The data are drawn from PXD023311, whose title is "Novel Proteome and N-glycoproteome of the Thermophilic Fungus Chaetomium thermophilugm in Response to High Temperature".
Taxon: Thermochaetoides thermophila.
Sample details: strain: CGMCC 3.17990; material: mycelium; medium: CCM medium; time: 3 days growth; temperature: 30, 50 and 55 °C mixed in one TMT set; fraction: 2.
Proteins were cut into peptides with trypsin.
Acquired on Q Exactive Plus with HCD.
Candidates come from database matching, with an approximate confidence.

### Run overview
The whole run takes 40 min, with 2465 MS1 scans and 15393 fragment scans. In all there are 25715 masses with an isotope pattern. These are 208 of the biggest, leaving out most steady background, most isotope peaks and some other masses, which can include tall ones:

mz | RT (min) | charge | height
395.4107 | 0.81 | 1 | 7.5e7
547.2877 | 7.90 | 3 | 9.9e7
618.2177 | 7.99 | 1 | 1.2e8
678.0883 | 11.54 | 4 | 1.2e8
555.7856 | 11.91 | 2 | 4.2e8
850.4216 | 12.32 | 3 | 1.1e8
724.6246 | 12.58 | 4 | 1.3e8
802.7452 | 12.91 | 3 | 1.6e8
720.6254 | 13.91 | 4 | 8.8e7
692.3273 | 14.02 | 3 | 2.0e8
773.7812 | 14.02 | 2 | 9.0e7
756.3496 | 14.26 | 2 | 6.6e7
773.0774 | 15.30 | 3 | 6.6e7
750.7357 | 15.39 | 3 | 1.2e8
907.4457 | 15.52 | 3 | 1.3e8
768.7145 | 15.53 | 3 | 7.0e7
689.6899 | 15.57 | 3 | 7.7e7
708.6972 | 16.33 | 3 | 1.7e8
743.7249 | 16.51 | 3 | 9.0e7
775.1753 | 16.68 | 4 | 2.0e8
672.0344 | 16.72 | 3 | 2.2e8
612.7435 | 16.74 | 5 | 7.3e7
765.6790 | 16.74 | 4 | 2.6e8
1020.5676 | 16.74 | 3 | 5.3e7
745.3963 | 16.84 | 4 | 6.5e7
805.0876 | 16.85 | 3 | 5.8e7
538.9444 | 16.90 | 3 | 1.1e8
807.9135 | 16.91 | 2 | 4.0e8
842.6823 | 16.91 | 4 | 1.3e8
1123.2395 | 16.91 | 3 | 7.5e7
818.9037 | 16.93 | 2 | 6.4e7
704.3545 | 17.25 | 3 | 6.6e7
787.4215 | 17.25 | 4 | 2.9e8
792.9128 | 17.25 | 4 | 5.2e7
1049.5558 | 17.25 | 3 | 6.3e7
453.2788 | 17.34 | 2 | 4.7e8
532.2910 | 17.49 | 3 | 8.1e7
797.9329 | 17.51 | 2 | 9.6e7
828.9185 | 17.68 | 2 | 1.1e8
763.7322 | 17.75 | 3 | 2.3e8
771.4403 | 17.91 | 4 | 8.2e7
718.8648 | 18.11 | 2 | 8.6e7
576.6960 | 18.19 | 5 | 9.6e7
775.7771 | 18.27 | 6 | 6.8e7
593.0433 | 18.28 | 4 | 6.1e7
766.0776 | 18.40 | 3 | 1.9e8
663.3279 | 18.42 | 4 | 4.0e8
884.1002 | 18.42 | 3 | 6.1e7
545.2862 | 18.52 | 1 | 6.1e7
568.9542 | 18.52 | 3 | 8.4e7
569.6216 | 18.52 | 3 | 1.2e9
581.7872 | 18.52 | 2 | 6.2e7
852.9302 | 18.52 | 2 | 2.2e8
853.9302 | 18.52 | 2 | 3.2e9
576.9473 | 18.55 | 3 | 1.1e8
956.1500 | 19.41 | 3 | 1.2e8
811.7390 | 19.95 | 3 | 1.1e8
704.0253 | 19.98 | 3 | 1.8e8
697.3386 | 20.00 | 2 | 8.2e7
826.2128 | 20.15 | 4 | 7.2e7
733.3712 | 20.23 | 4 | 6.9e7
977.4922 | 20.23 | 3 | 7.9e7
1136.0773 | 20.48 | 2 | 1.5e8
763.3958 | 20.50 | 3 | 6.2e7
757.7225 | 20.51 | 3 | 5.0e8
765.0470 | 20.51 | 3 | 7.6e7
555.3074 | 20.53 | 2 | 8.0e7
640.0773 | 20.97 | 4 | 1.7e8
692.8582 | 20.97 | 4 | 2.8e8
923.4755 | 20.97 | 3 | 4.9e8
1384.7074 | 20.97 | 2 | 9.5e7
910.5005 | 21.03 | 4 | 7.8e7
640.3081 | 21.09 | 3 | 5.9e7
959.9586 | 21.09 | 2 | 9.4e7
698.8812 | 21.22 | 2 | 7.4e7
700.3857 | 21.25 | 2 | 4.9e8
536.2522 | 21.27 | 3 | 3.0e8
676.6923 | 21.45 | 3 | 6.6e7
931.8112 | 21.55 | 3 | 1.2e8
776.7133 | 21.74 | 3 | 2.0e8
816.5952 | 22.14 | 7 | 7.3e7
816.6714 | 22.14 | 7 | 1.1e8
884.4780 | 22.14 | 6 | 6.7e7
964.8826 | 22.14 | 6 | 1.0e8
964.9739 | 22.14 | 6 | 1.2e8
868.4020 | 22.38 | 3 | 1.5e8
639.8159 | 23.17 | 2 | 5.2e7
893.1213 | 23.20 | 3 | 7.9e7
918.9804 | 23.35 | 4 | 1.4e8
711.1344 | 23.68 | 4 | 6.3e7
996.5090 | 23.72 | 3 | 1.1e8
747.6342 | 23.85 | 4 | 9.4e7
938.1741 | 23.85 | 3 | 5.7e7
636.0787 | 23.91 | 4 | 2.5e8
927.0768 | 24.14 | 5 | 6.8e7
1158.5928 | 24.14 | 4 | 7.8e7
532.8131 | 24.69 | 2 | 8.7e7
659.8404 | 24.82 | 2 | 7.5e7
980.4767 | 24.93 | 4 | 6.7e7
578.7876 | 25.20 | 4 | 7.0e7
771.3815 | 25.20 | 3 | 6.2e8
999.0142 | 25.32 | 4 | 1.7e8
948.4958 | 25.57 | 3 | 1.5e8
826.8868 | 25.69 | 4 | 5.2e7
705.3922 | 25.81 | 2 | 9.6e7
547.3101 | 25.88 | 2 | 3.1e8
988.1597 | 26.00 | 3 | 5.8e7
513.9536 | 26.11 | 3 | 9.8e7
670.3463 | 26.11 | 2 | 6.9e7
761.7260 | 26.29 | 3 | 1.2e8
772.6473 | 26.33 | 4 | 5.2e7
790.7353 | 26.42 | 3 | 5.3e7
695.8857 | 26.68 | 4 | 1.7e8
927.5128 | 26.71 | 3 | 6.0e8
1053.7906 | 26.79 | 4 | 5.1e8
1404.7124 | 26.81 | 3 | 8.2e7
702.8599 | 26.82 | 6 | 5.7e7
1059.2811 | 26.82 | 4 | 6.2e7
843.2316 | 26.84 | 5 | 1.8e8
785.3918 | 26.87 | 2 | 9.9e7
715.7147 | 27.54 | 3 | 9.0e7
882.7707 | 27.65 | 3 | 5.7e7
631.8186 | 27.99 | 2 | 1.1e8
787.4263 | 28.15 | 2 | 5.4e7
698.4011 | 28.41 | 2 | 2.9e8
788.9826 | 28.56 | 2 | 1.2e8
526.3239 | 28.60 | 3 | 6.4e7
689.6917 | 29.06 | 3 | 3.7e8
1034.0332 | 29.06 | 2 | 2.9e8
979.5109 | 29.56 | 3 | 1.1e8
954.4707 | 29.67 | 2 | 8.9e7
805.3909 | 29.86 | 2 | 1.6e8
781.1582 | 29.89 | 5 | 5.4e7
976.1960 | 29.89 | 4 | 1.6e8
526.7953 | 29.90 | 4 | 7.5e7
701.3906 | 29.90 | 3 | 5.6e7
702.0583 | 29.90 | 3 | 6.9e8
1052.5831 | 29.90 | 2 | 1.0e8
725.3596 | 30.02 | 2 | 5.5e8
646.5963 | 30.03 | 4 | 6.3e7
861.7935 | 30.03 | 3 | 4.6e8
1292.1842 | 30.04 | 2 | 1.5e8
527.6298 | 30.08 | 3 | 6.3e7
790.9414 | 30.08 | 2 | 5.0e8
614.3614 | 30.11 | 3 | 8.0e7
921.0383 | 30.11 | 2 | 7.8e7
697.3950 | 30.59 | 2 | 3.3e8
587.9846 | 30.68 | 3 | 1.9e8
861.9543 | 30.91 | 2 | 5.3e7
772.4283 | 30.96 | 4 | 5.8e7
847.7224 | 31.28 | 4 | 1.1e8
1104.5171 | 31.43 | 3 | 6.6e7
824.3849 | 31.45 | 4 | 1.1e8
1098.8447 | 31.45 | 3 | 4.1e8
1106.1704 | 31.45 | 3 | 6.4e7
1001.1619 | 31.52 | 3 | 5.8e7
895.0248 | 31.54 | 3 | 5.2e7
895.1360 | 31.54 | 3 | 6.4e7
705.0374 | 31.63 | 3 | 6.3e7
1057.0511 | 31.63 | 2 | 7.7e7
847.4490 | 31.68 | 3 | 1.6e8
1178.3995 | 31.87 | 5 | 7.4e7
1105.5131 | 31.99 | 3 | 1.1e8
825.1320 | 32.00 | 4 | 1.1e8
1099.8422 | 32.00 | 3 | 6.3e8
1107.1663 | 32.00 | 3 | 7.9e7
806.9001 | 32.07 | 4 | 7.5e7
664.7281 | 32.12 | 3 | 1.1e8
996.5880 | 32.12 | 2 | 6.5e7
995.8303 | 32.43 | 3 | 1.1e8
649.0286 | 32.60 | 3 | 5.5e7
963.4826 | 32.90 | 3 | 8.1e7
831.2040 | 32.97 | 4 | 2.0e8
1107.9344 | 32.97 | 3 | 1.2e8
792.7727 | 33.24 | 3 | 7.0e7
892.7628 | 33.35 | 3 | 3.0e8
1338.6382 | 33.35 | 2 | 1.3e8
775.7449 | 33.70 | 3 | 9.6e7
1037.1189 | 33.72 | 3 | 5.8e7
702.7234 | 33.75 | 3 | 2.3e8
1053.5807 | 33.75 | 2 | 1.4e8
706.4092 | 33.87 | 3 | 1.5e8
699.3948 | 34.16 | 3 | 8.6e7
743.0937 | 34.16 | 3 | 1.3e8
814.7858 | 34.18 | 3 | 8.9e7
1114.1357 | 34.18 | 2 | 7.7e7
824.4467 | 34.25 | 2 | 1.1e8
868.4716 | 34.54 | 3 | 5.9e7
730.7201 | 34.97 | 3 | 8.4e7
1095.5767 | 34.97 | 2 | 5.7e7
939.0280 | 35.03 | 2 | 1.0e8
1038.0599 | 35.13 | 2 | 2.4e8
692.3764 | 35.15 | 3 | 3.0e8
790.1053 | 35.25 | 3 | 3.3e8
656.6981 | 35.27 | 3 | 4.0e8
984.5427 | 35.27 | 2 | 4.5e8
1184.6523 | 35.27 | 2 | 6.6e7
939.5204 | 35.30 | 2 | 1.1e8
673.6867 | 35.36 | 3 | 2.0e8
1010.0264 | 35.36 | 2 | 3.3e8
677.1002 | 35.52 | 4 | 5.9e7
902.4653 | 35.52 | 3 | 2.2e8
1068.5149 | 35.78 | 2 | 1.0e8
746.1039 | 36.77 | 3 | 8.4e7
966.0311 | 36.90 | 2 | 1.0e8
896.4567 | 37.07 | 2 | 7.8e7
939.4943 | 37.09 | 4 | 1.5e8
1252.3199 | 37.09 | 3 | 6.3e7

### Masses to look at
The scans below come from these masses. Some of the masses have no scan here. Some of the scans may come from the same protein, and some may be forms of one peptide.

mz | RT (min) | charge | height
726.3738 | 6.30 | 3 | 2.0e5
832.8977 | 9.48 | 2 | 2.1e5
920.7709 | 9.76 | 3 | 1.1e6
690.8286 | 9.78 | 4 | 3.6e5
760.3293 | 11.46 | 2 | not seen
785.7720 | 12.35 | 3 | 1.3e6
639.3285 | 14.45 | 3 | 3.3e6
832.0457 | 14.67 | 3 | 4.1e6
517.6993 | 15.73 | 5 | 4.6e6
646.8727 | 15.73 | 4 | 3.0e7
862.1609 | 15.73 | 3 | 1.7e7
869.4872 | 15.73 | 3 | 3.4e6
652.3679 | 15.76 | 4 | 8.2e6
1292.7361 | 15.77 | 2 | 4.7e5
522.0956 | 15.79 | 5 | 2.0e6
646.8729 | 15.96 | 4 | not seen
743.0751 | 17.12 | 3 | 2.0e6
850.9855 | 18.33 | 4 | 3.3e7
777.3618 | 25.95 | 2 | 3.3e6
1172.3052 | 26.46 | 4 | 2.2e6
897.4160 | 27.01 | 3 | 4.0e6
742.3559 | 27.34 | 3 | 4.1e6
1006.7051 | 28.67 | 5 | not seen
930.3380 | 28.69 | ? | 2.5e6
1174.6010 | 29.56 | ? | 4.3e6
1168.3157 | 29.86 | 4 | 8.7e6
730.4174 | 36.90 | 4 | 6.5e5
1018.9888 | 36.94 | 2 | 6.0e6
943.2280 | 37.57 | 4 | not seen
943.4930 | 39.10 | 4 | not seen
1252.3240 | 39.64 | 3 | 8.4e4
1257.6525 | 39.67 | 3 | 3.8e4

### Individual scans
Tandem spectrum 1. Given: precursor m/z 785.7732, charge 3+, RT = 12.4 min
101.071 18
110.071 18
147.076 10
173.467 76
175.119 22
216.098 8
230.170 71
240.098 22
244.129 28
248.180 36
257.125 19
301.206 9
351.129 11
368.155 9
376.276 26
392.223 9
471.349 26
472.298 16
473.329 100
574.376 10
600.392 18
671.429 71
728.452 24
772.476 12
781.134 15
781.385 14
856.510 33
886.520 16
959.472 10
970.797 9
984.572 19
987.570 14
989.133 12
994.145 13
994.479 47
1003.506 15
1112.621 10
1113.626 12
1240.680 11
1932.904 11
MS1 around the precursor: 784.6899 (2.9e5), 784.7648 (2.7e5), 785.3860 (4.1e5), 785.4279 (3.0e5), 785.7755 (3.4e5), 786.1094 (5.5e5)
Call: K[TMT6plex]LEQQQQQQTNTPTPK[TMT6plex]
Posterior probability: 0.98
From: Putative transcription elongation factor (CTHT_0060860, G0SF55, Chaetomium thermophilum)
Ion assignments: imm Q 101.071; TN internal 216.098; intact tag 230.170; QQ internal 257.125; y1 376.276; b2 471.349; y2 473.329; y3 574.376; b3 600.392; y4 671.429; b4 728.452; y5 772.476; b5 856.510; y6 886.520; b6 984.572; y7 987.570; b7 1112.621; b7 M+1 1113.626; b8 1240.680

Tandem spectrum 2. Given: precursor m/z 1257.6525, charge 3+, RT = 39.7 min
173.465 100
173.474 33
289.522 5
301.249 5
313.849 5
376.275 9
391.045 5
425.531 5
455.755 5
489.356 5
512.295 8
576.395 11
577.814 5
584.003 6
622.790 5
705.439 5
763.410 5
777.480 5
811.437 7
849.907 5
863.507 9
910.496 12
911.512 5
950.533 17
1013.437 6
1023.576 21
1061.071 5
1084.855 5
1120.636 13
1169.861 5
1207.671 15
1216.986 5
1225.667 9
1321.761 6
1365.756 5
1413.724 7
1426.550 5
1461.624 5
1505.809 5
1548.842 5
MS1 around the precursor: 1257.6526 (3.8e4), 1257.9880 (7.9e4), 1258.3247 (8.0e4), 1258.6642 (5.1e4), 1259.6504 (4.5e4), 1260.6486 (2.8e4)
Call: [TMT6plex]-YN[Deamidated]LTSVLM[Oxidation]AMGITDVFSSSANLSGISSAESLK[TMT6plex] at M+2
Posterior probability: 0.30
Other possibilities: [TMT6plex]-YNLTSVLM[Oxidation]AMGITDVFSSSAN[Deamidated]LSGISSAESLK[TMT6plex] at M+2, probability 0.25; [TMT6plex]-YNLTSVLM[Oxidation]AMGITDVFSSSANLSGISSAESLK[TMT6plex] at M+3, probability 0.20; [TMT6plex]-YNLTSVLMAM[Oxidation]GITDVFSSSANLSGISSAESLK[TMT6plex] at M+3, probability 0.10
From: Ovalbumin (SERPINB14, P01012, Gallus gallus), a common contaminant
Ion assignments under the best match: y1 376.275; y2 489.356; y3 576.395; y4 705.439; y6 863.507; y7 950.533; y9 1120.636; y10 1207.671; y13 1505.809

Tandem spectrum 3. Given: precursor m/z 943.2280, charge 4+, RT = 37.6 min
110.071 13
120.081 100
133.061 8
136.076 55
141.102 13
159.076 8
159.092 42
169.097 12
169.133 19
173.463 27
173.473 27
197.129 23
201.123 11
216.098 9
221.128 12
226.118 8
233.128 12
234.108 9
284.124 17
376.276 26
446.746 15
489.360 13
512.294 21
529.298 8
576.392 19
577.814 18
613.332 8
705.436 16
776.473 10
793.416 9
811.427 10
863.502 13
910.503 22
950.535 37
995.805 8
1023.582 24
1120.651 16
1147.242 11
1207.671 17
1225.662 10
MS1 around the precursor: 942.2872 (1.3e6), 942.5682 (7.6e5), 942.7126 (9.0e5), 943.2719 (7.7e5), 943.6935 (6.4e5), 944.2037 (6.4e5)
Call: [TMT6plex]-YN[Deamidated]LTSVLM[Oxidation]AMGITDVFSSSAN[Deamidated]LSGISSAESLK[TMT6plex]
Posterior probability: 0.30
Other possibilities: [TMT6plex]-YN[Deamidated]LTSVLMAM[Oxidation]GITDVFSSSAN[Deamidated]LSGISSAESLK[TMT6plex], probability 0.20; [TMT6plex]-YN[Deamidated]LTSVLM[Oxidation]AMGITDVFSSSANLSGISSAESLK[TMT6plex] at M+1, probability 0.15; [TMT6plex]-YNLTSVLM[Oxidation]AMGITDVFSSSAN[Deamidated]LSGISSAESLK[TMT6plex] at M+1, probability 0.10
From: Ovalbumin (SERPINB14, P01012, Gallus gallus), a common contaminant, if the peptide is right
Ion assignments under the best match: imm F 120.081; imm Y 136.076; SA internal 159.076; LS internal 201.123; y1 376.276; y2 489.360; y3 576.392; y4 705.436; y5 776.473; y6 863.502; y7 950.535; y9 1120.651; y10 1207.671

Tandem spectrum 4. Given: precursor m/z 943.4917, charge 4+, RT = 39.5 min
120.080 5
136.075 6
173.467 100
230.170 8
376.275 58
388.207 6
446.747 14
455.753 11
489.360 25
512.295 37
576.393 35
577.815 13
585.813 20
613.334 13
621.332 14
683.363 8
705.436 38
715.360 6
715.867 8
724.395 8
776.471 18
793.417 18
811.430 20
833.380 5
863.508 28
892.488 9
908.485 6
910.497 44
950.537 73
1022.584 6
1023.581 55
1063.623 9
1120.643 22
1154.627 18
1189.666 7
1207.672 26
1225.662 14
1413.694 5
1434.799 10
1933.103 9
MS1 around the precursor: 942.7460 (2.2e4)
Call: [TMT6plex]-YN[Deamidated]LTSVLM[Oxidation]AMGITDVFSSSANLSGISSAESLK[TMT6plex] at M+2
Posterior probability: 0.70
Other possibilities: [TMT6plex]-YNLTSVLM[Oxidation]AMGITDVFSSSANLSGISSAESLK[TMT6plex] at M+3, probability 0.10; [TMT6plex]-YNLTSVLMAM[Oxidation]GITDVFSSSANLSGISSAESLK[TMT6plex] at M+3, probability 0.05
From: Ovalbumin (SERPINB14, P01012, Gallus gallus), a common contaminant
Ion assignments under the best match: imm F 120.080; imm Y 136.075; intact tag 230.170; y1 376.275; y2 489.360; y3 576.393; y4 705.436; y5 776.471; y6 863.508; b6 908.485; y7 950.537; y8 1063.623; y9 1120.643; y10-H2O 1189.666; y10 1207.672; y12 1434.799

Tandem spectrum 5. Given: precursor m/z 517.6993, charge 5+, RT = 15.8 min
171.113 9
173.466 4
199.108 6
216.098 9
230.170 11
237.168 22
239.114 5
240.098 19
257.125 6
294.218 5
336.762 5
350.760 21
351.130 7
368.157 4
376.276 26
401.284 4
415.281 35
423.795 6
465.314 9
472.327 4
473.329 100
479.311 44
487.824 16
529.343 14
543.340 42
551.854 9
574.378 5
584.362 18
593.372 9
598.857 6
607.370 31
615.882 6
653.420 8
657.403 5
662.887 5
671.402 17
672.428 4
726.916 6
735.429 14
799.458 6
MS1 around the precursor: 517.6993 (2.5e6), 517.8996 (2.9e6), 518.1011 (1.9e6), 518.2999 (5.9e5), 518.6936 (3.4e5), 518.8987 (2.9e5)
Against scan 1, the neutral mass is about 229.16 Da heavier. Shared peaks include scan 1's y1, y2 and y3.
Call: [TMT6plex]-K[TMT6plex]LEQQQQQQTNTPTPK[TMT6plex]
Posterior probability: 0.99
From: Putative transcription elongation factor (CTHT_0060860, G0SF55, Chaetomium thermophilum)
Ion assignments: TP-CO internal 171.113; TP internal 199.108; TN internal 216.098; intact tag 230.170; y2 2+ 237.168; QQ internal 257.125; b1 2+ 294.218; b2 2+ 350.760; y1 376.276; b3 2+ 415.281; y2 473.329; b4 2+ 479.311; b5 2+ 543.340; y3 574.378; b6-NH3 2+ 598.857; b6 2+ 607.370; y4-H2O 653.420; b7-NH3 2+ 662.887; b7 2+ 671.402; b8-NH3 2+ 726.916; b8 2+ 735.429; b9 2+ 799.458

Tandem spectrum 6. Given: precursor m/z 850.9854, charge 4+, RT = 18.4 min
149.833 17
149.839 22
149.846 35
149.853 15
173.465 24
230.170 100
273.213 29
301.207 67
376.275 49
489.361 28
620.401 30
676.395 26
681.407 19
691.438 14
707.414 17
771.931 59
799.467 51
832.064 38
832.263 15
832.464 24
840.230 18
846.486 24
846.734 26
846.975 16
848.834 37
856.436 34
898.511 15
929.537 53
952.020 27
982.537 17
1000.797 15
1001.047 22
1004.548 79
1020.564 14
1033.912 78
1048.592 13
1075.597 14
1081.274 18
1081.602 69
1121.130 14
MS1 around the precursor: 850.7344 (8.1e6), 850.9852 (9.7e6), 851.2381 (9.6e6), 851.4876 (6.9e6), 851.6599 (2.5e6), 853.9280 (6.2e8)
Call: [TMT6plex]-APQQSDVTEK[TMT6plex]PTAQVK[TMT6plex]PAETTEK[TMT6plex] at M+1
Posterior probability: 0.90
From: Ribosomal protein bL31m N-terminal domain-containing protein (CTHT_0068300, G0SH12, Chaetomium thermophilum)
Ion assignments: intact tag 230.170; a1 273.213; b1 301.207; y1 376.275; y8 2+ 681.407; y4 707.414; b10 2+ 771.931; b16 3+ 799.467; p-NH3 4+ 846.486; p-NH3 4+ M+1 846.734; y17 3+ 848.834; b6 856.436; b19 3+ 898.511; y13 2+ 929.537; y7 1004.548; y22 3+ 1033.912

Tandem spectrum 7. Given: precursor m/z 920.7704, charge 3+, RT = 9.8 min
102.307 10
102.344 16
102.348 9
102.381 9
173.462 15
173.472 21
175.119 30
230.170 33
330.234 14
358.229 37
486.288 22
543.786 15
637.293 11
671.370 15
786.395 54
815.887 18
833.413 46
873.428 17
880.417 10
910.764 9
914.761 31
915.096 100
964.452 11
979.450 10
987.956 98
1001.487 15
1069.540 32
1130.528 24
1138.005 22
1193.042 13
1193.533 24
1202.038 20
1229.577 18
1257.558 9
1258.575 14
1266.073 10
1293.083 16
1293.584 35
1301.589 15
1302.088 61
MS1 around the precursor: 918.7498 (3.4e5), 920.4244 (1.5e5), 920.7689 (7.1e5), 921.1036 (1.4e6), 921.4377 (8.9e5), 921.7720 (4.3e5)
Call: [TMT6plex]-QQGQDSQEQQQC[Carbamidomethyl]PRPVSSSSNR
Posterior probability: 0.99
From: Uncharacterized protein (CTHT_0002480, G0RZC5, Chaetomium thermophilum)
Ion assignments: y1 175.119; intact tag 230.170; a1 330.234; b1 358.229; b2 486.288; y10 2+ 543.786; y6 637.293; b4 671.370; b5 786.395; y14 2+ 815.887; y8 833.413; b6 873.428; y15 2+ 880.417; p-H2O 3+ 914.761; p-NH3 3+ 915.096; b14 2+ 964.452; y17-NH3 2+ 979.450; y17 2+ 987.956; b7 1001.487; y10-NH3 1069.540; b8 1130.528; y20 2+ 1138.005; b19 2+ 1193.042; y21-NH3 2+ 1193.533; y21 2+ 1202.038; y11-NH3 1229.577; b9 1258.575; b21 2+ 1293.584

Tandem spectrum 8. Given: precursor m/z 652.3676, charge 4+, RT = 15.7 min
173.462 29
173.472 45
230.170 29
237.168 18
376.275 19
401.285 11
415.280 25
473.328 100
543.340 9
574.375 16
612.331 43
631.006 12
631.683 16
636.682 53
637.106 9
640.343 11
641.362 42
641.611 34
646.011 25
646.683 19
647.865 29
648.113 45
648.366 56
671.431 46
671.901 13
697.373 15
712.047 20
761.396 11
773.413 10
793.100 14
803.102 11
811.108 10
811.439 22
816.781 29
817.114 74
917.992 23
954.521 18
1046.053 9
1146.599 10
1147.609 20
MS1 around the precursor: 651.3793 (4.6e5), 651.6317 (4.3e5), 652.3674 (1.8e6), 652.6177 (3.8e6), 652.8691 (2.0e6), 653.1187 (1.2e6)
Call: not identified

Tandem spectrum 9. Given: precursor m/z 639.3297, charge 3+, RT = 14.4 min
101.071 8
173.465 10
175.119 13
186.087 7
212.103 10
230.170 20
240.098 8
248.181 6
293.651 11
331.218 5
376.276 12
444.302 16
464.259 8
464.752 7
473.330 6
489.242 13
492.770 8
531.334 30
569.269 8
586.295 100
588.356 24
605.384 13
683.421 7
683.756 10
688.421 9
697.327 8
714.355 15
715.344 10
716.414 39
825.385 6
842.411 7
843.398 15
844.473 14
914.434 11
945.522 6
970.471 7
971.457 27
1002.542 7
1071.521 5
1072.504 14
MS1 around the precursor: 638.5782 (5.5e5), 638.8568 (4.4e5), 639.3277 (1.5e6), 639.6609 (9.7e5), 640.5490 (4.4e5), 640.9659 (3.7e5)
Call: [TMT6plex]-TLSGQQTGAQ[Deamidated]QPGGAER
Posterior probability: 0.80
Other possibilities: [TMT6plex]-TLSGQQTGAQQ[Deamidated]PGGAER, probability 0.10; [TMT6plex]-TLSGQQTGAQQPGGAER at M+1, probability 0.05
From: Replication protein A subunit (CTHT_0051760, G0SDH1, Chaetomium thermophilum)
Ion assignments under the best match: imm Q 101.071; y1 175.119; GQ internal 186.087; PGG internal 212.103; intact tag 230.170; y6 2+ 293.651; b1 331.218; b2 444.302; y5 489.242; b3 531.334; y6-NH3 569.269; y6 586.295; b4 588.356; a5 688.421; y7-NH3 697.327; y7 714.355; b5 716.414; y8-H2O 825.385; y8 843.398; b6 844.473; y9 914.434; b7 945.522; y10 971.457; b8 1002.542; y11 1072.504

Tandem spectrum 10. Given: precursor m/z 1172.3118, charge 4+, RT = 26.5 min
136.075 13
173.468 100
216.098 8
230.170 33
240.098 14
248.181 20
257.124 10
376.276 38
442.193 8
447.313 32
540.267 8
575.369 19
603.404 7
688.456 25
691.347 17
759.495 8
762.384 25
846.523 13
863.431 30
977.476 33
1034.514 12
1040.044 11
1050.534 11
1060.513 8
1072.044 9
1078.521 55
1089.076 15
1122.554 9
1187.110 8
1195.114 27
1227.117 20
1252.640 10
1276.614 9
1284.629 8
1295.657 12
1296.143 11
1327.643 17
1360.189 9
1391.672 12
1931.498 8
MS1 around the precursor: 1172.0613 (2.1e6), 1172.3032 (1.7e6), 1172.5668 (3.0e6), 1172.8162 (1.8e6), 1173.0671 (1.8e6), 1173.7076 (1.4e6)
Call: [TMT6plex]-EASSSATNTPTNEQQQQSNPDVNLNREETEYM[Oxidation]SALQAK[TMT6plex] at M+1
Posterior probability: 0.40
Other possibilities: [TMT6plex]-EASSSATNTPTNEQQQQSN[Deamidated]PDVNLNREETEYM[Oxidation]SALQAK[TMT6plex], probability 0.25; [TMT6plex]-EASSSATNTPTN[Deamidated]EQQQQSNPDVNLNREETEYM[Oxidation]SALQAK[TMT6plex], probability 0.05
From: COP9 signalosome complex subunit 6 (CTHT_0037820, G0S874, Chaetomium thermophilum), if the peptide is right
Ion assignments under the best match: imm Y 136.075; TN internal 216.098; intact tag 230.170; QQ internal 257.124; y1 376.276; PTNE internal 442.193; y2 447.313; y3 575.369; y4 688.456; b5 691.347; y5 759.495; b6 762.384; y6 846.523; b7 863.431; b8 977.476; a9 1050.534; b9-H2O 1060.513; b9 1078.521; y19-CH4SO 2+ 1195.114; y19 2+ 1227.117; b11 1276.614; y21-CH4SO 2+ 1295.657; y21 2+ 1327.643; y22 2+ 1391.672

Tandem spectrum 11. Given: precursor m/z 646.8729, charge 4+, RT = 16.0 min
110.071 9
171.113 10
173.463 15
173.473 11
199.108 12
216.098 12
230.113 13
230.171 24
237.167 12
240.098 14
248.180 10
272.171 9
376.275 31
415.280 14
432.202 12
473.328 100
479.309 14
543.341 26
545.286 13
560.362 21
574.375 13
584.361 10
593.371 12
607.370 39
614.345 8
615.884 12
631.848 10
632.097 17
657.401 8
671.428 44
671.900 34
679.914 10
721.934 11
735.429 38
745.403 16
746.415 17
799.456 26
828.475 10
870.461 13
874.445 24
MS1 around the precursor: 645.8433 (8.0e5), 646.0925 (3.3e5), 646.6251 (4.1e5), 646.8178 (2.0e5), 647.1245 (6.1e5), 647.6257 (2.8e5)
Same neutral mass as scan 5, at another charge and at about the same time. Recurring here: scan 5's b5 2+, b6 2+, b8 2+, b9 2+, y1, y2, y2 2+ and y3.
Call: [TMT6plex]-K[TMT6plex]LEQQQQQQTNTPTPK[TMT6plex]
Posterior probability: 0.99
From: Putative transcription elongation factor (CTHT_0060860, G0SF55, Chaetomium thermophilum)
Ion assignments: TP-CO internal 171.113; TP internal 199.108; TN internal 216.098; QT internal 230.113; intact tag 230.171; y2 2+ 237.167; y1 376.275; b3 2+ 415.280; y2 473.328; b4 2+ 479.309; b5 2+ 543.341; y3 574.375; b6 2+ 607.370; y4 671.428; b8 2+ 735.429; b9 2+ 799.456

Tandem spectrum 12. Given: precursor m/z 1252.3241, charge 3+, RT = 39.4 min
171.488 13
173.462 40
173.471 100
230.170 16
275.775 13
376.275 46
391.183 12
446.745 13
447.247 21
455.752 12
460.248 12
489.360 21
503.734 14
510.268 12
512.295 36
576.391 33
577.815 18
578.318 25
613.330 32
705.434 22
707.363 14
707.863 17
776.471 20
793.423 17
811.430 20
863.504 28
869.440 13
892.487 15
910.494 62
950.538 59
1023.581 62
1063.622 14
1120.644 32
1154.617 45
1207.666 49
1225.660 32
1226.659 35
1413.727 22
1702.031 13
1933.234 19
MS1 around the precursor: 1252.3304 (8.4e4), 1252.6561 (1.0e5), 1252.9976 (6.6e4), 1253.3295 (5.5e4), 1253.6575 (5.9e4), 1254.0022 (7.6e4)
Call: [TMT6plex]-YNLTSVLMAMGITDVFSSSANLSGISSAESLK[TMT6plex] at M+3
Posterior probability: 0.60
Other possibilities: [TMT6plex]-YN[Deamidated]LTSVLMAMGITDVFSSSANLSGISSAESLK[TMT6plex] at M+2, probability 0.15; [TMT6plex]-YNLTSVLMAMGITDVFSSSAN[Deamidated]LSGISSAESLK[TMT6plex] at M+2, probability 0.10
From: Ovalbumin (SERPINB14, P01012, Gallus gallus), a common contaminant
Ion assignments under the best match: intact tag 230.170; y1 376.275; y2 489.360; y3 576.391; y4 705.434; y5 776.471; y6 863.504; y7 950.538; y8 1063.622; y9 1120.644; y10 1207.666

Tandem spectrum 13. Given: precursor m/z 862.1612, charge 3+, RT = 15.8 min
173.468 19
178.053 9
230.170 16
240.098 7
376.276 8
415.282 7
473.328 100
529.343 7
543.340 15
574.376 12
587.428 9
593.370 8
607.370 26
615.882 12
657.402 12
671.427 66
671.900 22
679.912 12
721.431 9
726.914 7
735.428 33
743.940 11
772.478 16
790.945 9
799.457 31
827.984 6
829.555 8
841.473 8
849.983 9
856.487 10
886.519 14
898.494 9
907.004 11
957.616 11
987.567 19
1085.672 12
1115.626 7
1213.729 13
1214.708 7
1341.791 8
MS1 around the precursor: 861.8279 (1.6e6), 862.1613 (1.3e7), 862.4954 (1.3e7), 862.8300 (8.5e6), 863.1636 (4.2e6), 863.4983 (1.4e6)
The same neutral mass as scan 11, at another charge and at about the same time. Shared peaks include that scan's b5 2+, b6 2+, b8 2+, b9 2+, y1, y2, y3 and y4.
Call: [TMT6plex]-K[TMT6plex]LEQQQQQQTNTPTPK[TMT6plex]
Posterior probability: 0.99
From: Putative transcription elongation factor (CTHT_0060860, G0SF55, Chaetomium thermophilum)
Ion assignments: intact tag 230.170; y1 376.276; b3 2+ 415.282; y2 473.328; b5 2+ 543.340; y3 574.376; b1 587.428; b6 2+ 607.370; y4 671.427; b8-NH3 2+ 726.914; b8 2+ 735.428; y5 772.478; b9-NH3 2+ 790.945; b9 2+ 799.457; b3 829.555; b10-NH3 2+ 841.473; b10 2+ 849.983; p-NH3 3+ 856.487; y6 886.519; b11-NH3 2+ 898.494; b11 2+ 907.004; b4 957.616; y7 987.567; b5 1085.672; y8 1115.626; b6 1213.729; b7 1341.791

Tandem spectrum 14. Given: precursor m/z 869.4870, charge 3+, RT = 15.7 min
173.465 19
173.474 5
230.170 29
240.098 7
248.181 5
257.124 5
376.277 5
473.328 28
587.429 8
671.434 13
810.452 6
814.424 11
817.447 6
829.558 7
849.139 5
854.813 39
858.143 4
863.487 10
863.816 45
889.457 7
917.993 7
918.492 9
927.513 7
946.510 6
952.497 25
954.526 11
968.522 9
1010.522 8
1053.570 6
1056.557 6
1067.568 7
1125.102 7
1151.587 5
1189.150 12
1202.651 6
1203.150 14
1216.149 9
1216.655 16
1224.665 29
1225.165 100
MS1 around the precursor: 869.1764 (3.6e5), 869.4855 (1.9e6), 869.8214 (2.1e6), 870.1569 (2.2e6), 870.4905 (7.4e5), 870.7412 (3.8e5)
Call: not identified

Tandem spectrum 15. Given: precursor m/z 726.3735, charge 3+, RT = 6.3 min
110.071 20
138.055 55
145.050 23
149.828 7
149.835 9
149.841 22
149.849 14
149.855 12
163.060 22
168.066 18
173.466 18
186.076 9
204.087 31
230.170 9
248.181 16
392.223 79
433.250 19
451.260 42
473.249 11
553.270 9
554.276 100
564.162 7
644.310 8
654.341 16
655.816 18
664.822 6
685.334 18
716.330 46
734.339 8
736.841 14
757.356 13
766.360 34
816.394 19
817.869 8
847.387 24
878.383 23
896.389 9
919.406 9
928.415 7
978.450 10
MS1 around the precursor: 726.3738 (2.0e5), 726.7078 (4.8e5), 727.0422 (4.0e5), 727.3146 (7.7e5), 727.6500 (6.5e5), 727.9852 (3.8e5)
Call: [TMT6plex]-AHQHHAQQQTQHNQVR
Posterior probability: 0.60
From: 75k gamma secalin (CTHT_0066480, G0SGI8, Chaetomium thermophilum), if the peptide is right
Ion assignments: imm H 110.071; intact tag 230.170

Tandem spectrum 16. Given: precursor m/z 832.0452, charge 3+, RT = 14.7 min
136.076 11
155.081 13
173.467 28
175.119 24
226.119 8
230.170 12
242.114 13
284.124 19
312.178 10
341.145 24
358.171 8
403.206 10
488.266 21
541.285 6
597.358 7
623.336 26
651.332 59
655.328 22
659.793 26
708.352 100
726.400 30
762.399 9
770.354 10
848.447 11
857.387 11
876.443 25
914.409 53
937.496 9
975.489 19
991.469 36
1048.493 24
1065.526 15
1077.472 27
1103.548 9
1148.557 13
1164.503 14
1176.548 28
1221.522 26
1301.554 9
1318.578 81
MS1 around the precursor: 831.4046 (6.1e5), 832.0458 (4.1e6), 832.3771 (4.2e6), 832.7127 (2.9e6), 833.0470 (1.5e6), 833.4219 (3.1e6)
Call: [TMT6plex]-GGSGYGPADGQPGSYGSDNTQHR
Posterior probability: 0.99
From: Putative GTPase-activating protein (CTHT_0009520, G0S0C4, Chaetomium thermophilum)
Ion assignments: imm Y 136.076; GP internal 155.081; y1 175.119; QP internal 226.119; intact tag 230.170; PGS internal 242.114; PAD internal 284.124; y2 312.178; GPAD internal 341.145; b4 488.266; y4 541.285; a5 623.336; b5 651.332; y5 655.328; y12 2+ 659.793; b6 708.352; y6 770.354; a8 848.447; y7 857.387; b8 876.443; y8 914.409; b9 991.469; b10 1048.493; y9 1077.472; a11 1148.557; y10 1164.503; b11 1176.548; y11 1221.522; y12-NH3 1301.554; y12 1318.578

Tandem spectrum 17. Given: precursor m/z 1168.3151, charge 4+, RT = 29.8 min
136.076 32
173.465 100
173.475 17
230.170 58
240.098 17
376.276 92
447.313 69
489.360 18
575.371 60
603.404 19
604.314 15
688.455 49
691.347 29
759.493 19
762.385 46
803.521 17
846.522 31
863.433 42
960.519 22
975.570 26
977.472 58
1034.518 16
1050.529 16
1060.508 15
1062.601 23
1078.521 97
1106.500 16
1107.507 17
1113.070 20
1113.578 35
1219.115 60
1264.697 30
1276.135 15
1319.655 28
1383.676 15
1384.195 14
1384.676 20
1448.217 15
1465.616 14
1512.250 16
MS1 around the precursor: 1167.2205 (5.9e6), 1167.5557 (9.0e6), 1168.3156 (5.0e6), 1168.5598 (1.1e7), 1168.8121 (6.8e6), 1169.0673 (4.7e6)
Call: [TMT6plex]-EASSSATNTPTNEQQQQSNPDVNLNREETEYMSALQAK[TMT6plex] at M+1
Posterior probability: 0.70
Other possibilities: [TMT6plex]-EASSSATNTPTN[Deamidated]EQQQQSNPDVNLNREETEYMSALQAK[TMT6plex], probability 0.05
From: COP9 signalosome complex subunit 6 (CTHT_0037820, G0S874, Chaetomium thermophilum), if the peptide is right
Ion assignments under the best match: imm Y 136.076; intact tag 230.170; y1 376.276; y2 447.313; y3 575.371; b4 604.314; y4 688.455; b5 691.347; y5 759.493; b6 762.385; y6 846.522; b7 863.433; b8 977.472; a9 1050.529; b9-H2O 1060.508; b9 1078.521; y17 2+ 1113.070; y17 2+ M+1 1113.578; y19 2+ 1219.115; y20 2+ 1276.135; y21 2+ 1319.655; y22 2+ 1383.676

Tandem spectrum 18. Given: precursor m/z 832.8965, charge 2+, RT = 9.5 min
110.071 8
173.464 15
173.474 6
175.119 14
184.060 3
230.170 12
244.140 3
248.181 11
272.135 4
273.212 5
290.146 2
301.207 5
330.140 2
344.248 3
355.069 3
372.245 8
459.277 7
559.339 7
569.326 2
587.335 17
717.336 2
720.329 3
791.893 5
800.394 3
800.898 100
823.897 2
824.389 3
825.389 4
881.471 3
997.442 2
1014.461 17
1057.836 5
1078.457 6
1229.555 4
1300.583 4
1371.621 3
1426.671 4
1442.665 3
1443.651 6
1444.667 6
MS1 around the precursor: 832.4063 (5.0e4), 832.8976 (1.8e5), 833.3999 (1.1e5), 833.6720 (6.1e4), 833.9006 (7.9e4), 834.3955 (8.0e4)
Call: [TMT6plex]-AASQPGGM[Oxidation]AAGSSGN[Deamidated]R
Posterior probability: 0.90
From: ER membrane protein SH3 (CTHT_0067020, G0SGN8, Chaetomium thermophilum)
Ion assignments: y1 175.119; intact tag 230.170; y2-H2O 272.135; a1 273.212; y2 290.146; b1 301.207; y3-NH3 330.140; a2 344.248; b2 372.245; b3 459.277; a4 559.339; b4-H2O 569.326; b4 587.335; y8 720.329; p-CH4SO 2+ 800.898; p-H2O 2+ 823.897; p-NH3 2+ 824.389; b8-CH4SO 881.471; y12-CH4SO 1014.461; y12 1078.457; y14-CH4SO 1229.555; y15-CH4SO 1300.583; b15-CH4SO 1426.671

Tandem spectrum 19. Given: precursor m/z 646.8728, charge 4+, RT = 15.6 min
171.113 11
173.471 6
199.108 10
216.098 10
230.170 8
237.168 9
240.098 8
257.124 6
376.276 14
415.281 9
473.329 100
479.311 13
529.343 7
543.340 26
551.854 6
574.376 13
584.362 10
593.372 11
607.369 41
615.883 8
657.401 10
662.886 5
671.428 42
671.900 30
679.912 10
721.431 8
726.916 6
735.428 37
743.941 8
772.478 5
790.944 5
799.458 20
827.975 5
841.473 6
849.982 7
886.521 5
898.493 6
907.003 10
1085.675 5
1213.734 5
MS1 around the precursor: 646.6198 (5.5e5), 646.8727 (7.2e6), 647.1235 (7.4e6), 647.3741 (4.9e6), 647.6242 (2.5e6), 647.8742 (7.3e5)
The same neutral mass as scan 13, in a different charge state and at about the same time. The peaks in common include scan 13's b10 2+, b11 2+, y1, y2, y3, y4, y5 and y6.
Call: [TMT6plex]-K[TMT6plex]LEQQQQQQTNTPTPK[TMT6plex]
Posterior probability: 0.99
From: Putative transcription elongation factor (CTHT_0060860, G0SF55, Chaetomium thermophilum)
Ion assignments: TP-CO internal 171.113; TP internal 199.108; TN internal 216.098; intact tag 230.170; y2 2+ 237.168; QQ internal 257.124; y1 376.276; b3 2+ 415.281; y2 473.329; b4 2+ 479.311; b5 2+ 543.340; y3 574.376; b6 2+ 607.369; b7-NH3 2+ 662.886; y4 671.428; b8-NH3 2+ 726.916; b8 2+ 735.428; y5 772.478; b9-NH3 2+ 790.944; b9 2+ 799.458; b10-NH3 2+ 841.473; b10 2+ 849.982; y6 886.521; b11-NH3 2+ 898.493; b11 2+ 907.003; b5 1085.675; b6 1213.734

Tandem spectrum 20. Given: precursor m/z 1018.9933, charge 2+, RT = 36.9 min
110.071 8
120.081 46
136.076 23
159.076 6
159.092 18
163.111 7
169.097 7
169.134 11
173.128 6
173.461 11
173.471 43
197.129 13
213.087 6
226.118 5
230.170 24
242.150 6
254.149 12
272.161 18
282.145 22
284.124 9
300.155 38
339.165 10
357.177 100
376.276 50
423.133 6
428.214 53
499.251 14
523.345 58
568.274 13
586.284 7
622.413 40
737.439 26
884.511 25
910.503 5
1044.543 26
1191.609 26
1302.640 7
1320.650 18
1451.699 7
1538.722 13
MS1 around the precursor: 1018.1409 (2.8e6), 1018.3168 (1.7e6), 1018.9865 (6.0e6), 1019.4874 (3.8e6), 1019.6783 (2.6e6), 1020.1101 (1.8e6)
Call: [Acetyl]-GSIGAASMEFC[Carbamidomethyl]FDVFK[TMT6plex]
Posterior probability: 0.90
From: Ovalbumin (SERPINB14, P01012, Gallus gallus), a common contaminant
Ion assignments: imm F 120.081; a2 159.076; intact tag 230.170; IGA internal 242.150; a3 272.161; b3-H2O 282.145; b3 300.155; b4-H2O 339.165; b4 357.177; y1 376.276; C[Carbamidomethyl]FD internal 423.133; b5 428.214; b6 499.251; y2 523.345; b7-H2O 568.274; b7 586.284; y3 622.413; y4 737.439; y5 884.511; y6 1044.543; y7 1191.609; y8-H2O 1302.640; y8 1320.650; y9 1451.699; y10 1538.722

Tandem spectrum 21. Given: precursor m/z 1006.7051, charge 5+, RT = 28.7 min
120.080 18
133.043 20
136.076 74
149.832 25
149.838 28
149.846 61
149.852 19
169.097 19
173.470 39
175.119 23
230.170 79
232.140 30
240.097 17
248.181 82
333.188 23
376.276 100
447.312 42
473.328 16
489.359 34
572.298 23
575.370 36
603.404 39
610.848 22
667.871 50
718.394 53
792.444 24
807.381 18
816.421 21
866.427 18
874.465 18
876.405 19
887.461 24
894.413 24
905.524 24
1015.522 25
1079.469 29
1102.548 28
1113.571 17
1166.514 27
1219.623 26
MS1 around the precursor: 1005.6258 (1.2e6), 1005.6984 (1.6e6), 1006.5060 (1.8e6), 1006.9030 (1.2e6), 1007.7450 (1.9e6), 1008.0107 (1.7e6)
Call: [TMT6plex]-K[TMT6plex]EASSSATNTPTNEQQQQSNPDVNLN[Deamidated]REETEYMSALQAK[TMT6plex] at M+2
Posterior probability: 0.25
Other possibilities: [TMT6plex]-K[TMT6plex]EASSSATNTPTNEQQQQSNPDVN[Deamidated]LNREETEYMSALQAK[TMT6plex] at M+2, probability 0.25; [TMT6plex]-K[TMT6plex]EASSSATNTPTNEQQQQSNPDVNLNREETEYMSALQAK[TMT6plex] at M+3, probability 0.10
From: COP9 signalosome complex subunit 6 (CTHT_0037820, G0S874, Chaetomium thermophilum), if the peptide is right
Ion assignments under the best match: imm Y 136.076; intact tag 230.170; y1 376.276; y2 447.312; y3 575.370; b8 2+ 610.848; b9 2+ 667.871; b10 2+ 718.394; b13 2+ 874.465; y17 2+ 1113.571

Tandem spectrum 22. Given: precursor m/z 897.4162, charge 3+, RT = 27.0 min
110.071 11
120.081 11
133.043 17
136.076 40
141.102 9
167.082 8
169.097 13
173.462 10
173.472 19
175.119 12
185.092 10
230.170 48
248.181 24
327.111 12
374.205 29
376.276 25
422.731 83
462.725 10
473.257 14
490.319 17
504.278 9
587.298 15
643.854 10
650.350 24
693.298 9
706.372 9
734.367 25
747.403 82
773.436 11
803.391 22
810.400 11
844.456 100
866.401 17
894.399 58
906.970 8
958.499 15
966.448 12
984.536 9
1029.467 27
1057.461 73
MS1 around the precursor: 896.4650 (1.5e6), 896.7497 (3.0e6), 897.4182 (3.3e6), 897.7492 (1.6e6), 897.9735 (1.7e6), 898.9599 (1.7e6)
Call: [TMT6plex]-QDNFC[Carbamidomethyl]YPSC[Carbamidomethyl]LTDNPPC[Carbamidomethyl]NK[TMT6plex] at M+2
Posterior probability: 0.98
From: Replication protein A subunit (CTHT_0051760, G0SDH1, Chaetomium thermophilum)
Ion assignments: imm F 120.081; imm C(cam) 133.043; imm Y 136.076; PS-H2O internal 167.082; PS internal 185.092; intact tag 230.170; y4 2+ 374.205; y1 376.276; y5 2+ 422.731; b2 473.257; y2 490.319; b3 587.298; y3 650.350; a4 706.372; b4 734.367; y4 747.403; y5 844.456; a5 866.401; b5 894.399; y6 958.499; a6 1029.467; b6 1057.461

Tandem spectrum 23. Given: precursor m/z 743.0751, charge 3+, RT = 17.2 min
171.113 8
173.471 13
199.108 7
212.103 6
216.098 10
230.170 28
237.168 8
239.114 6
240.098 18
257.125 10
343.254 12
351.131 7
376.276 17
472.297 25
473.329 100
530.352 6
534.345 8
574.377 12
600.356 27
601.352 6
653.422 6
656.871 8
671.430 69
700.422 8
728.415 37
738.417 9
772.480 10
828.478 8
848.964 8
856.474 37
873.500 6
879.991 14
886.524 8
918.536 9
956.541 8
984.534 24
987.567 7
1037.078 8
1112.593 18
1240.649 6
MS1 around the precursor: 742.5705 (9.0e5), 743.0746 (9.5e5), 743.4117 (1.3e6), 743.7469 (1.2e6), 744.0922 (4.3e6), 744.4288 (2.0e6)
Relative to scan 1, the neutral mass is about 128.09 Da lighter. The peaks in common include that scan's y1, y2, y3, y4, y5, y6 and y7. Moved by the same mass: that scan's b2 to 343.254 (b1 here), b3 to 472.297 (b2 here), b4 to 600.356 (b3 here), b5 to 728.415 (b4 here), b6 to 856.474 (b5 here).
Call: [TMT6plex]-LEQQQQQQTNTPTPK[TMT6plex]
Posterior probability: 0.99
From: Putative transcription elongation factor (CTHT_0060860, G0SF55, Chaetomium thermophilum)
Ion assignments: TP-CO internal 171.113; TP internal 199.108; TN internal 216.098; intact tag 230.170; y2 2+ 237.168; QQ internal 257.125; b1 343.254; y1 376.276; b2 472.297; y2 473.329; y3 574.377; b3 600.356; y4-H2O 653.422; y4 671.430; a4 700.422; b4 728.415; y5 772.480; a5 828.478; b5 856.474; y6 886.524; a6 956.541; b6 984.534; y7 987.567; b7 1112.593; b8 1240.649

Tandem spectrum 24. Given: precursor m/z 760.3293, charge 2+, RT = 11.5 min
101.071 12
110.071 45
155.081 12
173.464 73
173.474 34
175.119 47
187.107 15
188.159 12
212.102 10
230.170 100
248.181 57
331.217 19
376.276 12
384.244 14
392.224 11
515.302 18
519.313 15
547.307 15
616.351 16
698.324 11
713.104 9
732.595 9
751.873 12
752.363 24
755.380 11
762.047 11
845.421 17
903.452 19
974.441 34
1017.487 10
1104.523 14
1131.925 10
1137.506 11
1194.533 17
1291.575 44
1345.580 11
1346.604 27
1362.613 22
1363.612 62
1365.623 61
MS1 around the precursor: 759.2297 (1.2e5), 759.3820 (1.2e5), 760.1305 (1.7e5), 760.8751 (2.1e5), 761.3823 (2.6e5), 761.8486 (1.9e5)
Call: unknown

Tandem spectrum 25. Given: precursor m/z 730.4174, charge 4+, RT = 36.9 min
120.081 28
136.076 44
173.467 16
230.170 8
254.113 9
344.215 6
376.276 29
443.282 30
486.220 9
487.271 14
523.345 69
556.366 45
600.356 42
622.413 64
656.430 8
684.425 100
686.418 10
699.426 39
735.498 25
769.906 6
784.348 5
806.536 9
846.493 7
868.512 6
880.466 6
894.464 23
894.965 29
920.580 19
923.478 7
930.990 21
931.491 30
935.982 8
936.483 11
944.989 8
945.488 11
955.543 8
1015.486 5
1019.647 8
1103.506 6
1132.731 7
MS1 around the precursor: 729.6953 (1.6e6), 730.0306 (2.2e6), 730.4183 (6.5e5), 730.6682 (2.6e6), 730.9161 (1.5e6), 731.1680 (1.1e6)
Call: [TMT6plex]-NVLQPSSVDSQTAMVLVNAIVFK[TMT6plex]
Posterior probability: 0.99
From: Ovalbumin (SERPINB14, P01012, Gallus gallus), a common contaminant
Ion assignments: imm F 120.081; intact tag 230.170; b1 344.215; y1 376.276; b2 443.282; PSSVD internal 486.220; y2 523.345; b3 556.366; y3 622.413; a4 656.430; b4 684.425; y4 735.498; y5 806.536; b6 868.512; y6 920.580; b7 955.543; y7 1019.647; y8 1132.731

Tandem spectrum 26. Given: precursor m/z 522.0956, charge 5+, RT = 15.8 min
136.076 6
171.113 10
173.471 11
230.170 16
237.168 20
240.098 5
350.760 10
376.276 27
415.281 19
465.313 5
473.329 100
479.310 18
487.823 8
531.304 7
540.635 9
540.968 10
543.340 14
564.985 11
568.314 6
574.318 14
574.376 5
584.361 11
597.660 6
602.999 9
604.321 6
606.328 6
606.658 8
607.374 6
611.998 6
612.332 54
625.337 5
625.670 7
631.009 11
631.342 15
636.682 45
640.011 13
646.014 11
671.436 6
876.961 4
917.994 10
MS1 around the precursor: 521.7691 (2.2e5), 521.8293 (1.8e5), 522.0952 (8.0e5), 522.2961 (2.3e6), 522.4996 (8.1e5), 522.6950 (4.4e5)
Call: none found

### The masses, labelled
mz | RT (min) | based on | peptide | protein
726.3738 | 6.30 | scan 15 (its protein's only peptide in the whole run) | [TMT6plex]-AHQHHAQQQTQHNQVR (uncertain) | 75k gamma secalin (G0SGI8), if the peptide is right (rests on one peptide)
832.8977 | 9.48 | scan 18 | [TMT6plex]-AASQPGGM[Oxidation]AAGSSGN[Deamidated]R | ER membrane protein SH3 (G0SGN8)
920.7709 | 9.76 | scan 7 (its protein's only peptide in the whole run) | [TMT6plex]-QQGQDSQEQQQC[Carbamidomethyl]PRPVSSSSNR | Uncharacterized protein (G0RZC5) (rests on one peptide)
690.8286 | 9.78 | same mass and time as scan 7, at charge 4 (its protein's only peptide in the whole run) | [TMT6plex]-QQGQDSQEQQQC[Carbamidomethyl]PRPVSSSSNR | Uncharacterized protein (G0RZC5) (rests on one peptide)
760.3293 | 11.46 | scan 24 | no label | -
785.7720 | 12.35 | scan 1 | K[TMT6plex]LEQQQQQQTNTPTPK[TMT6plex] | Putative transcription elongation factor (G0SF55)
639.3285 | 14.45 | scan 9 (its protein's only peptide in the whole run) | [TMT6plex]-TLSGQQTGAQ[Deamidated]QPGGAER (modification uncertain) | Replication protein A subunit (G0SDH1) (rests on one peptide)
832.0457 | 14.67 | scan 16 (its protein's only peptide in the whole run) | [TMT6plex]-GGSGYGPADGQPGSYGSDNTQHR | Putative GTPase-activating protein (G0S0C4) (rests on one peptide)
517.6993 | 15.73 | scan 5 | [TMT6plex]-K[TMT6plex]LEQQQQQQTNTPTPK[TMT6plex] | Putative transcription elongation factor (G0SF55)
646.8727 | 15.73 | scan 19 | [TMT6plex]-K[TMT6plex]LEQQQQQQTNTPTPK[TMT6plex] | Putative transcription elongation factor (G0SF55)
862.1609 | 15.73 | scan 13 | [TMT6plex]-K[TMT6plex]LEQQQQQQTNTPTPK[TMT6plex] | Putative transcription elongation factor (G0SF55)
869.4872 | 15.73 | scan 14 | no label | -
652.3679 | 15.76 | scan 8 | no label | -
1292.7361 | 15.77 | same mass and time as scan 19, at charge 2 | [TMT6plex]-K[TMT6plex]LEQQQQQQTNTPTPK[TMT6plex] | Putative transcription elongation factor (G0SF55)
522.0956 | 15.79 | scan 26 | no label | -
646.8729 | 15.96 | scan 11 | [TMT6plex]-K[TMT6plex]LEQQQQQQTNTPTPK[TMT6plex] | Putative transcription elongation factor (G0SF55)
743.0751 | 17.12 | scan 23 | [TMT6plex]-LEQQQQQQTNTPTPK[TMT6plex] | Putative transcription elongation factor (G0SF55)
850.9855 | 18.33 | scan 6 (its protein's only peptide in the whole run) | [TMT6plex]-APQQSDVTEK[TMT6plex]PTAQVK[TMT6plex]PAETTEK[TMT6plex] at M+1 | Ribosomal protein bL31m N-terminal domain-containing protein (G0SH12) (rests on one peptide)
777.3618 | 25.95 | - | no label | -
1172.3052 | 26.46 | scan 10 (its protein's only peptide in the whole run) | [TMT6plex]-EASSSATNTPTNEQQQQSNPDVNLNREETEYM[Oxidation]SALQAK[TMT6plex] at M+1 (only a guess) | COP9 signalosome complex subunit 6 (G0S874), if the peptide is right (rests on one peptide)
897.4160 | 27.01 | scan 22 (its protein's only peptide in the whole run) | [TMT6plex]-QDNFC[Carbamidomethyl]YPSC[Carbamidomethyl]LTDNPPC[Carbamidomethyl]NK[TMT6plex] at M+2 | Replication protein A subunit (G0SDH1) (rests on one peptide)
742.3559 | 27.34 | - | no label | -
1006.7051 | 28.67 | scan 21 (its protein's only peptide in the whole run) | [TMT6plex]-K[TMT6plex]EASSSATNTPTNEQQQQSNPDVNLN[Deamidated]REETEYMSALQAK[TMT6plex] at M+2 (only a guess) | COP9 signalosome complex subunit 6 (G0S874), if the peptide is right (rests on one peptide)
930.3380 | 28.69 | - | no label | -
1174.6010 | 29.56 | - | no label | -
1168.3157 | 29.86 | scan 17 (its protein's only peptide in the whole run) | [TMT6plex]-EASSSATNTPTNEQQQQSNPDVNLNREETEYMSALQAK[TMT6plex] at M+1 (uncertain) | COP9 signalosome complex subunit 6 (G0S874), if the peptide is right (rests on one peptide)
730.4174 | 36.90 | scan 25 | [TMT6plex]-NVLQPSSVDSQTAMVLVNAIVFK[TMT6plex] | SERPINB14 of Gallus gallus, a contaminant
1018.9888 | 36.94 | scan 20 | [Acetyl]-GSIGAASMEFC[Carbamidomethyl]FDVFK[TMT6plex] | SERPINB14 of Gallus gallus, a contaminant
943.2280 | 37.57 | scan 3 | [TMT6plex]-YN[Deamidated]LTSVLM[Oxidation]AMGITDVFSSSAN[Deamidated]LSGISSAESLK[TMT6plex] (only a guess) | SERPINB14 of Gallus gallus, a contaminant, if the peptide is right
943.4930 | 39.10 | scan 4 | [TMT6plex]-YN[Deamidated]LTSVLM[Oxidation]AMGITDVFSSSANLSGISSAESLK[TMT6plex] at M+2 (modification uncertain) | SERPINB14 of Gallus gallus, a contaminant
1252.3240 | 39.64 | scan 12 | [TMT6plex]-YNLTSVLMAMGITDVFSSSANLSGISSAESLK[TMT6plex] at M+3 (uncertain) | SERPINB14 of Gallus gallus, a contaminant
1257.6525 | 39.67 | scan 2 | [TMT6plex]-YN[Deamidated]LTSVLM[Oxidation]AMGITDVFSSSANLSGISSAESLK[TMT6plex] at M+2 (modification uncertain) | SERPINB14 of Gallus gallus, a contaminant

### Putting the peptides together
- Scans 1, 5, 11, 13, 19 and 23: 2 peptides of Putative transcription elongation factor (CTHT_0060860, G0SF55, Chaetomium thermophilum). These scans cover residues 92-107 of its 303 residues.
- Scans 2, 4, 12, 20 and 25: 3 peptides of Ovalbumin (SERPINB14, P01012, Gallus gallus), a common contaminant. These scans cover residues 2-17, 160-182 and 292-323 of its 386 residues. Scan 3 may belong here too.
- Scans 9 and 22: 2 peptides of Replication protein A subunit (CTHT_0051760, G0SDH1, Chaetomium thermophilum). These scans cover residues 37-53 and 474-491 of its 617 residues.